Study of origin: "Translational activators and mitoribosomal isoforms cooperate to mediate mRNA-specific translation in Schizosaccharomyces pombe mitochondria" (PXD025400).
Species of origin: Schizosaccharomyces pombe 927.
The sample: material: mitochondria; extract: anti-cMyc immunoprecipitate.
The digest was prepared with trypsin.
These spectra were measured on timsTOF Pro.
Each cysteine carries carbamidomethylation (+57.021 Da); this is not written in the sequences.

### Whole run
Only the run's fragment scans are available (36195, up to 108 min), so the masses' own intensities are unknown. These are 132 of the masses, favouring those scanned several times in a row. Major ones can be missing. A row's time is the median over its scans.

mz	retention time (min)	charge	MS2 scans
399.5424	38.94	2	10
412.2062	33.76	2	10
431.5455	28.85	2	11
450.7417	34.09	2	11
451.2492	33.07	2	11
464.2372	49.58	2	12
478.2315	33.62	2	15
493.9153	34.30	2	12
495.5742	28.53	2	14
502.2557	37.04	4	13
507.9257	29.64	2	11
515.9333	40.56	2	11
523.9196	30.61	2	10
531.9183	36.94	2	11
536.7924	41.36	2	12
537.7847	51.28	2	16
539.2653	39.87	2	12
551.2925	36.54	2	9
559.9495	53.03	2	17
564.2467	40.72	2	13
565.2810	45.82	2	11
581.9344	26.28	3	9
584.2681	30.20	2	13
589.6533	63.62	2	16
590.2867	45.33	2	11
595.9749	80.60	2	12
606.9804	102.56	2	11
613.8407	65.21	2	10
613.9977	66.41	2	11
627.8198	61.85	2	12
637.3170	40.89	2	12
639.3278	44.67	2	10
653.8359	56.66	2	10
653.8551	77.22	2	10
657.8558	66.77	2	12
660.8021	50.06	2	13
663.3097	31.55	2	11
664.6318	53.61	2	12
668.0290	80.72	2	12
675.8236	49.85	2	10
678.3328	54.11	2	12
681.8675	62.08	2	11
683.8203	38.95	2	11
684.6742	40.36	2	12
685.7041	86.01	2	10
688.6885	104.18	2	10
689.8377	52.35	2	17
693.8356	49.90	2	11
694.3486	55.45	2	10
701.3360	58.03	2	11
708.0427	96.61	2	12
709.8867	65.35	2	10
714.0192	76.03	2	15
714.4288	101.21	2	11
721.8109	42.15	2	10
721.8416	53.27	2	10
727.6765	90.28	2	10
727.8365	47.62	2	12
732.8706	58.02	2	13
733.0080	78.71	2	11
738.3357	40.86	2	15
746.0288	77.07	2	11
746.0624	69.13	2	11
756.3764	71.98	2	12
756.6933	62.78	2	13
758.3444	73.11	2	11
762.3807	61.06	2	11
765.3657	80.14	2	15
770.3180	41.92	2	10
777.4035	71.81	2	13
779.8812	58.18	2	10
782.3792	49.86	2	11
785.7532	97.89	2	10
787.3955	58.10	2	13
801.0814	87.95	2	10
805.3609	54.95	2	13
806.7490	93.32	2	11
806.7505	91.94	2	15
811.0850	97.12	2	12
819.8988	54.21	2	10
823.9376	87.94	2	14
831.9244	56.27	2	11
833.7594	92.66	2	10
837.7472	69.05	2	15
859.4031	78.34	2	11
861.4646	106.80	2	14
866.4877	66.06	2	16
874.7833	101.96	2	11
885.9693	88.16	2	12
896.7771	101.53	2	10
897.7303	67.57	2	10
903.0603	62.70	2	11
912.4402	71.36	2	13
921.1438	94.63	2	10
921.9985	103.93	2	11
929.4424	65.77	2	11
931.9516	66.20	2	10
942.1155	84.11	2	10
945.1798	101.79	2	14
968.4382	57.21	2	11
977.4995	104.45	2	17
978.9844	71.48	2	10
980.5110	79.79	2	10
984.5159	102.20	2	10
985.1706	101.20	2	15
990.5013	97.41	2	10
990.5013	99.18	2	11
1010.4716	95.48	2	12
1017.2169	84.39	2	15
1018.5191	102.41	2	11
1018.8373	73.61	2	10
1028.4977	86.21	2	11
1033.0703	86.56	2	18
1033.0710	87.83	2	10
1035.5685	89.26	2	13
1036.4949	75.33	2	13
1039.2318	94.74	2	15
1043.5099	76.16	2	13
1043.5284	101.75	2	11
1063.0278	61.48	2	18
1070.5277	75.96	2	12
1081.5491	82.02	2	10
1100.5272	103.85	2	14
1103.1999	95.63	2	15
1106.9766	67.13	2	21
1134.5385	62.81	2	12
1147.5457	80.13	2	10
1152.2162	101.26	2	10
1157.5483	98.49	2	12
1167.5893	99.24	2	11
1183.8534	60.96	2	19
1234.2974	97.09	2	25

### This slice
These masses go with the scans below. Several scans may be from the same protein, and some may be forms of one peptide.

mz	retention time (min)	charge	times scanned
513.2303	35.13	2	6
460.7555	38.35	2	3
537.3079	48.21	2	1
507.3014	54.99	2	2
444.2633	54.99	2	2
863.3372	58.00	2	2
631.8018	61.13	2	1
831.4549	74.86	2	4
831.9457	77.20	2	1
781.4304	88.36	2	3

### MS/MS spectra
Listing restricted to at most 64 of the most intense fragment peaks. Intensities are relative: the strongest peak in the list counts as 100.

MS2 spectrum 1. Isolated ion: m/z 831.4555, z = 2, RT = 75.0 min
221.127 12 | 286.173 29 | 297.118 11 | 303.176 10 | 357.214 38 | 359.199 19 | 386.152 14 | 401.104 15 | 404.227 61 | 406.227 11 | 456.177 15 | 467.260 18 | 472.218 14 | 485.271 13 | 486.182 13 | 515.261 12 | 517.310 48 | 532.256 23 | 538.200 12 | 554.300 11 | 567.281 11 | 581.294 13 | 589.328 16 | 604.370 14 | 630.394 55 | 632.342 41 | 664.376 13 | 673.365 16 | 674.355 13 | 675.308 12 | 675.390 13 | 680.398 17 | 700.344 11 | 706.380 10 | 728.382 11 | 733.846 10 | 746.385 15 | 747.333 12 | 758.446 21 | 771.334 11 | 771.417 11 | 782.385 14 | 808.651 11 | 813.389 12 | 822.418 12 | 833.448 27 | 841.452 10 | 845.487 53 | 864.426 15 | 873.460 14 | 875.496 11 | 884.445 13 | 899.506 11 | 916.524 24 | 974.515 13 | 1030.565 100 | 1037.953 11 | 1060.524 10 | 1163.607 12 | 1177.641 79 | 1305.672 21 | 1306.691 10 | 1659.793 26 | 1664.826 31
Suggested sequence: SVVAQFNASQLITQR
Probability: 0.99
Could also be: nothing close
Interpreted peaks: 286.173 is b3, 303.176 is y2, 357.214 is b4, 404.227 is y3, 467.260 is b5-H2O, 485.271 is b5, 517.310 is y4, 589.328 is y10²⁺, 630.394 is y5, 632.342 is b6, 728.382 is b7-H2O, 746.385 is b7, 758.446 is y6, 845.487 is y7, 899.506 is y8-NH3, 916.524 is y8, 1030.565 is y9, 1177.641 is y10, 1305.672 is y11

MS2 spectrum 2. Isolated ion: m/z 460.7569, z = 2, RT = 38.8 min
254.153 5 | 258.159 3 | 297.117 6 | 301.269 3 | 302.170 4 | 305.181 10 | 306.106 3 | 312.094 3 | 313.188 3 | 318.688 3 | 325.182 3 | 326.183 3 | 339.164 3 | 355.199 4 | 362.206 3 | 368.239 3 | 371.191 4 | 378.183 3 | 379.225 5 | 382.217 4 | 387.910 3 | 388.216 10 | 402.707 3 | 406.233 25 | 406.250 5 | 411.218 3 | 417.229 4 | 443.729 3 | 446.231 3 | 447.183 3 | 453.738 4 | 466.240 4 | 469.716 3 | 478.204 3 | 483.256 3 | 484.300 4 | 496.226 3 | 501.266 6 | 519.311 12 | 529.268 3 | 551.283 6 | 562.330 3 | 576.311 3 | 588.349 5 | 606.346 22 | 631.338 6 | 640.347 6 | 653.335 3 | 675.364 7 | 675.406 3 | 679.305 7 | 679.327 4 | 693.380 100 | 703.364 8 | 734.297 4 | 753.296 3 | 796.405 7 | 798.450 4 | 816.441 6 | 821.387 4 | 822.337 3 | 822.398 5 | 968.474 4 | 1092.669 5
Suggested sequence: NISSLTGTK
Probability: 0.99
Could also be: nothing close
Interpreted peaks: 302.170 is int SLT, 305.181 is y3, 388.216 is y4-H2O, 406.233 is y4, 519.311 is y5, 606.346 is y6, 675.364 is y7-H2O, 693.380 is y7

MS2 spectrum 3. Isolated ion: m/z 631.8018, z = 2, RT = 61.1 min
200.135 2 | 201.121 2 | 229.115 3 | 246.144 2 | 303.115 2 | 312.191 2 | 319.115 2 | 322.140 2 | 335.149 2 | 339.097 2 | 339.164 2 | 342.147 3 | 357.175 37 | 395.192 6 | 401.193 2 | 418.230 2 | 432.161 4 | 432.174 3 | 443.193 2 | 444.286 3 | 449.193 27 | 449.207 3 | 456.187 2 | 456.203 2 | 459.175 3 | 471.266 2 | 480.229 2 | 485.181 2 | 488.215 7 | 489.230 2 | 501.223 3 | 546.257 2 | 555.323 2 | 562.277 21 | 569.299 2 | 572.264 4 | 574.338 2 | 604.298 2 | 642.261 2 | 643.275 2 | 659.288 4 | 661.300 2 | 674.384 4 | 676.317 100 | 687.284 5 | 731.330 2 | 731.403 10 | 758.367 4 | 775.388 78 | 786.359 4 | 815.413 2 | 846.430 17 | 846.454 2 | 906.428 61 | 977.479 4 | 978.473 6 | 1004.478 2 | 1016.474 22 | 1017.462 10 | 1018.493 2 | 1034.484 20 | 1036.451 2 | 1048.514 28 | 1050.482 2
Suggested sequence: DLQMVNINCR
Probability: 0.99
Could also be: nothing close
Interpreted peaks: 201.121 is a2, 229.115 is b2, 335.149 is y2, 339.164 is b3-H2O, 357.175 is b3, 432.161 is y3-NH3, 449.193 is y3, 488.215 is b4, 562.277 is y4, 659.288 is y5-NH3, 676.317 is y5, 758.367 is y6-NH3, 775.388 is y6, 906.428 is y7, 1017.462 is y8-NH3, 1034.484 is y8

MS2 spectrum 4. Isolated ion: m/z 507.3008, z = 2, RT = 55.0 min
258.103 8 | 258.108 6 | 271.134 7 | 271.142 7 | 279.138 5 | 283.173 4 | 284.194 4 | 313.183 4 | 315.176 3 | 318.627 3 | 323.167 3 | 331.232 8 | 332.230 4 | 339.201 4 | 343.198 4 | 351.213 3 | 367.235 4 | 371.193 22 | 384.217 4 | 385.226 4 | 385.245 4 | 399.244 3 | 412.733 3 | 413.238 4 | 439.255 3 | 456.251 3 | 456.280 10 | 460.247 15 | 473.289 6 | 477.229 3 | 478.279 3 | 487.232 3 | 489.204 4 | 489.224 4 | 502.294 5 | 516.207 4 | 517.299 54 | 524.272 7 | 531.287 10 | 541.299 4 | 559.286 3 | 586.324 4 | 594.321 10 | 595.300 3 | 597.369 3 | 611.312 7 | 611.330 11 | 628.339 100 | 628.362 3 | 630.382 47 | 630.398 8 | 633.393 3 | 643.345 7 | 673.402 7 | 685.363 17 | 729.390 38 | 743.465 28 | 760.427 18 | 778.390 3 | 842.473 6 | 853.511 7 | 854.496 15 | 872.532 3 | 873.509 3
Suggested sequence: AAQLIGEAIK
Probability: 0.90
Could also be: nothing close
Interpreted peaks: 258.108 is int GEA, 271.142 is b3, 331.232 is y3, 371.193 is int IGEA, 384.217 is b4, 413.238 is int LIGE, 517.299 is y5, 630.382 is y6, 743.465 is y7, 853.511 is y8-H2O, 854.496 is y8-NH3

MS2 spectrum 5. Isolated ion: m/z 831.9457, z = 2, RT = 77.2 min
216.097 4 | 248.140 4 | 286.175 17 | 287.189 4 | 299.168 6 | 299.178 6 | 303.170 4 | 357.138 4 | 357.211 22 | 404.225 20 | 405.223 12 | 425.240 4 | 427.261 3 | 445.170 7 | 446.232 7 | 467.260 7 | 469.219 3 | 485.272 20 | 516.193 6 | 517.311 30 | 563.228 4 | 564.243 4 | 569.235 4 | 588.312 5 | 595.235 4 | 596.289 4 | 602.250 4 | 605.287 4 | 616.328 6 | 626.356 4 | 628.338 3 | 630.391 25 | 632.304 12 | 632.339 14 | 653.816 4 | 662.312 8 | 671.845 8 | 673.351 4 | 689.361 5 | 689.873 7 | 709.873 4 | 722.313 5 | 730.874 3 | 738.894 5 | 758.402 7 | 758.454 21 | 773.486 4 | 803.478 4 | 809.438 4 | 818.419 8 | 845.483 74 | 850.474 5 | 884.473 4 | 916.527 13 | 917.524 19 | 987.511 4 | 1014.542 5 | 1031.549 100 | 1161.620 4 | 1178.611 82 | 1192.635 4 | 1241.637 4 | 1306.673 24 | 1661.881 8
Relative to scan 1, this peptide measures about 0.98 Da heavier. The peaks in common include scan 1's b5, b6, y3, y4, y5, y6, y7 and y8. Moved by the same mass: scan 1's y9 to 1031.549, y10 to 1178.611, y11 to 1306.673.
Suggested sequence: SVVAQFN(deam)ASQLITQR
Probability: 0.99
Could also be: nothing close
Interpreted peaks: 216.097 is int SQ, 286.175 is b3, 357.211 is b4, 404.225 is y3, 467.260 is b5-H2O, 485.272 is b5, 517.311 is y4, 630.391 is y5, 632.339 is b6, 689.361 is y12²⁺, 738.894 is y13²⁺, 758.454 is y6, 845.483 is y7, 916.527 is y8, 1031.549 is y9, 1178.611 is y10, 1241.637 is b12-H2O, 1306.673 is y11

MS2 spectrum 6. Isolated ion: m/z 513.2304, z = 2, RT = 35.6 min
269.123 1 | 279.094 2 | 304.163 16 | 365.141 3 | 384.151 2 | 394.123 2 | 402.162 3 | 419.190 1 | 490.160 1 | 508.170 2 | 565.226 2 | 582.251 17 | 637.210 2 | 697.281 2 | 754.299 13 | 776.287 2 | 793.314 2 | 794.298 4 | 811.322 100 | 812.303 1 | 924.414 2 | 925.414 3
Suggested sequence: TLGGDYDER
Probability: 0.99
Could also be: nothing close
Interpreted peaks: 304.163 is y2, 394.123 is int DYD, 402.162 is y3-NH3, 419.190 is y3, 565.226 is y4-NH3, 582.251 is y4, 697.281 is y5, 754.299 is y6, 793.314 is y7-H2O, 794.298 is y7-NH3, 811.322 is y7, 924.414 is y8

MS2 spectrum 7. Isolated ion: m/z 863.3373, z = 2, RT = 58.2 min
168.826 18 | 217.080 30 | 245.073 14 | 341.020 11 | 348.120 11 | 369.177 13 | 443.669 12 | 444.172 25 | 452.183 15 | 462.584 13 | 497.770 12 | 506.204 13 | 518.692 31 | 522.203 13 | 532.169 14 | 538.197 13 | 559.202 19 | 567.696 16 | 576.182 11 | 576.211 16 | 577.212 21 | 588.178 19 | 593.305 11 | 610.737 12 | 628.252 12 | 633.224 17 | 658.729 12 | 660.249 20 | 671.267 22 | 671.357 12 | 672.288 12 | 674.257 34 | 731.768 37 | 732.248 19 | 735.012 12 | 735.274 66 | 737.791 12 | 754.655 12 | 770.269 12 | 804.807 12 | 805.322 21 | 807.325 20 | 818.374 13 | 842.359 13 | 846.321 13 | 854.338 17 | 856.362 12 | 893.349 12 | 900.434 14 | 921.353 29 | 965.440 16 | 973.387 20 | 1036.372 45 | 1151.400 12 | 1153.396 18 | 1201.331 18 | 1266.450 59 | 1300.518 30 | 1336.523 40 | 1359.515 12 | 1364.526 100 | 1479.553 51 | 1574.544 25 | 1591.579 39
Suggested sequence: SM(ox)RDNDWDDNVDEV
Probability: 0.99
Could also be: nothing close
Interpreted peaks: 444.172 is int DDNV, 452.183 is b7-H2O²⁺, 506.204 is b4, 518.692 is b8²⁺, 532.169 is int DWDD, 567.696 is b9-NH3²⁺, 576.211 is b9²⁺, 633.224 is b10²⁺, 672.288 is y6-H2O, 674.257 is b11-NH3²⁺, 731.768 is b12-NH3²⁺, 735.274 is b6, 737.791 is y12-NH3²⁺, 804.807 is b13²⁺, 805.322 is y7, 854.338 is precursor-H2O²⁺, 921.353 is b7, 973.387 is y8-H2O, 1036.372 is b8, 1151.400 is b9, 1300.518 is b11-CH4SO, 1336.523 is a11, 1364.526 is b11, 1479.553 is b12, 1591.579 is b13-NH3

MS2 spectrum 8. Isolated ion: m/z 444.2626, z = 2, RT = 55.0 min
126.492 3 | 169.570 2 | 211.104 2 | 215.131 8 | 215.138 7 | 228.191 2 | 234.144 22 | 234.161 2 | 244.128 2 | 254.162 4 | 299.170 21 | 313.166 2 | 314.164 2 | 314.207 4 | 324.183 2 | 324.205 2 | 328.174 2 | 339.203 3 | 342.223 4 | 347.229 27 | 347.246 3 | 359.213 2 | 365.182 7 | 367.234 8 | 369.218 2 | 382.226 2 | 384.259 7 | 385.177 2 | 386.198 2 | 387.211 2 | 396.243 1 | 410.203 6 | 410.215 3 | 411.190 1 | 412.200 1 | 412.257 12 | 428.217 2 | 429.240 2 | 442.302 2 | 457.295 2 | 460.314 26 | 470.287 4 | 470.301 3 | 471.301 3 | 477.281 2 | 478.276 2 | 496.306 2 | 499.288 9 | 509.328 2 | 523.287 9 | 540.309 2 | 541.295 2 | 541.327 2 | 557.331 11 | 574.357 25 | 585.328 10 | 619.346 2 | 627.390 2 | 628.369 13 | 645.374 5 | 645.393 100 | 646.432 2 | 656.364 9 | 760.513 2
Suggested sequence: EIANILSK
Probability: 0.99
Could also be: nothing close
Interpreted peaks: 215.138 is a2, 234.144 is y2, 299.170 is int IAN, 314.207 is int ILS, 347.229 is y3, 410.203 is b4-H2O, 411.190 is b4-NH3, 412.257 is int IANI, 428.217 is b4, 442.302 is y4-H2O, 460.314 is y4, 523.287 is b5-H2O, 541.295 is b5, 557.331 is y5-NH3, 574.357 is y5, 628.369 is y6-NH3, 645.393 is y6

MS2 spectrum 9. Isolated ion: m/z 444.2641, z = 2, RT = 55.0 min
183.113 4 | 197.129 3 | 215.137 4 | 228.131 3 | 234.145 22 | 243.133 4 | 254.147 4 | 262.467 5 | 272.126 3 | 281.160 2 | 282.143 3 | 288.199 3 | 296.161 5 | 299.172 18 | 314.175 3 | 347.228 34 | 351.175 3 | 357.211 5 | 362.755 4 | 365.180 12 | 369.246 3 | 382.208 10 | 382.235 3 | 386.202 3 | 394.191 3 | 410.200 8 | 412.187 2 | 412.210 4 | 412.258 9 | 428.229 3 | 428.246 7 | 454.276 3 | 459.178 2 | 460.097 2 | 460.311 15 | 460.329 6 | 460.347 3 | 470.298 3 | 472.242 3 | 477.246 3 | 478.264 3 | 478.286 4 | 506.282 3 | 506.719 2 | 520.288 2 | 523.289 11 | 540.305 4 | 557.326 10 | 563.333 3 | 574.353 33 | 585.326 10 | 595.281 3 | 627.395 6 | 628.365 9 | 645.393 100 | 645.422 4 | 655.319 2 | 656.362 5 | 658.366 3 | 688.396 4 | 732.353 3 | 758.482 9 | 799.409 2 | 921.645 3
Same precursor as scan 8 and at about the same time. Recurring here: scan 8's y2, y3, y4, y5 and y6.
Suggested sequence: EIANILSK
Probability: 0.99
Could also be: nothing close
Interpreted peaks: 215.137 is a2, 234.145 is y2, 243.133 is b2, 296.161 is b3-H2O, 299.172 is int IAN, 314.175 is b3, 347.228 is y3, 410.200 is b4-H2O, 412.258 is int IANI, 460.311 is y4, 523.289 is b5-H2O, 557.326 is y5-NH3, 574.353 is y5, 628.365 is y6-NH3, 645.393 is y6, 758.482 is y7

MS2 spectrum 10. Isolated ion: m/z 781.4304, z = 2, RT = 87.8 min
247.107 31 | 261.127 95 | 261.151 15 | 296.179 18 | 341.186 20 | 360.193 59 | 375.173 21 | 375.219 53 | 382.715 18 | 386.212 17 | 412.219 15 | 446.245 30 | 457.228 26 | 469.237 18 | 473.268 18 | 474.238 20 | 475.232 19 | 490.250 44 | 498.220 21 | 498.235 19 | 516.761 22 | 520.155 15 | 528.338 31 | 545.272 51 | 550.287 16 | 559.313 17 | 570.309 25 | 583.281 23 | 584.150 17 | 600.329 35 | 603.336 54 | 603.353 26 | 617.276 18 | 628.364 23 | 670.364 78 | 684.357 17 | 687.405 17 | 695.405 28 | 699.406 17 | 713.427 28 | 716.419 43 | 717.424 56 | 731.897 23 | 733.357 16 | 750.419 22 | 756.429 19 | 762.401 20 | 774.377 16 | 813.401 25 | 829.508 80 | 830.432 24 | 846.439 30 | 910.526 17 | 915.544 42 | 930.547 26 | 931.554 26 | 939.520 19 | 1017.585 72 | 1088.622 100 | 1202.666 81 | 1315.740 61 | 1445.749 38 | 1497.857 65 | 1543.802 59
Suggested sequence: VM(ox)LNASTLLLDDIK
Probability: 0.99
Could also be: nothing close
Interpreted peaks: 247.107 is b2, 261.127 is int M(ox)L, 360.193 is b3, 375.173 is int M(ox)LN, 375.219 is y3, 446.245 is a4, 457.228 is int LLDD, 474.238 is b4, 490.250 is y4, 545.272 is b5, 603.336 is y5, 716.419 is y6, 731.897 is y13²⁺, 733.357 is b7, 829.508 is y7, 846.439 is b8, 930.547 is y8, 931.554 is y8+i, 1017.585 is y9, 1088.622 is y10, 1202.666 is y11, 1315.740 is y12, 1445.749 is y13-NH3

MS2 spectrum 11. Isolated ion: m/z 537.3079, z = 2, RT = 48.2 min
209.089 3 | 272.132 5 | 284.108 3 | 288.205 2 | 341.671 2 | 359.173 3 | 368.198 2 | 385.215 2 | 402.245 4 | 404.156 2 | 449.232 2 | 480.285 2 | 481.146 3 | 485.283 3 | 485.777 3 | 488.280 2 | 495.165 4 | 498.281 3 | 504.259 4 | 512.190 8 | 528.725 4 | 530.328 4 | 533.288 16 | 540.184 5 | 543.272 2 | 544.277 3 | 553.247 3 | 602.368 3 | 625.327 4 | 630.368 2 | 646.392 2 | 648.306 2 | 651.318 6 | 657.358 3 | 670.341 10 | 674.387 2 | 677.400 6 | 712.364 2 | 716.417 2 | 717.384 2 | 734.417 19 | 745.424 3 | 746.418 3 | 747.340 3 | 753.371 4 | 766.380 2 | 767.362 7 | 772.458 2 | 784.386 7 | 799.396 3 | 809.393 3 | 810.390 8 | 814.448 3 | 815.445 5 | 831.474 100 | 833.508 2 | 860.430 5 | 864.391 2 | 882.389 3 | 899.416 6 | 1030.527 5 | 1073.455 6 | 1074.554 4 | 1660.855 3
Suggested sequence: NKPGFIELR
Probability: 0.98
Could also be: nothing close
Interpreted peaks: 288.205 is y2, 480.285 is y8²⁺, 530.328 is y4, 544.277 is int PGFIE, 657.358 is int PGFIEL, 677.400 is y5, 716.417 is y6-H2O, 717.384 is y6-NH3, 734.417 is y6, 814.448 is y7-NH3, 831.474 is y7

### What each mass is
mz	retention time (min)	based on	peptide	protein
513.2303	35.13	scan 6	TLGGDYDER	phb2
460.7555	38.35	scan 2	NISSLTGTK	phb2
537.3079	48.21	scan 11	NKPGFIELR	phb2
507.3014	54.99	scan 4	AAQLIGEAIK	phb2
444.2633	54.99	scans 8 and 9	EIANILSK	phb2
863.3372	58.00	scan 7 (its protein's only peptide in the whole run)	SM(ox)RDNDWDDNVDEV	tvp15 (rests on one peptide)
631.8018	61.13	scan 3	DLQMVNINCR	phb2
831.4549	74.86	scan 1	SVVAQFNASQLITQR	phb2
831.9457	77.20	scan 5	SVVAQFN(deam)ASQLITQR	phb2
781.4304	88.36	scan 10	VM(ox)LNASTLLLDDIK	phb2

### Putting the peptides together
- Scans 1, 2, 3, 4, 5, 6, 8, 9, 10 and 11: 8 peptides of Prohibitin-2 (phb2, O94550). These scans cover residues 93-111, 127-135, 147-161, 238-256, 263-270 and 275-288 of its 288 residues.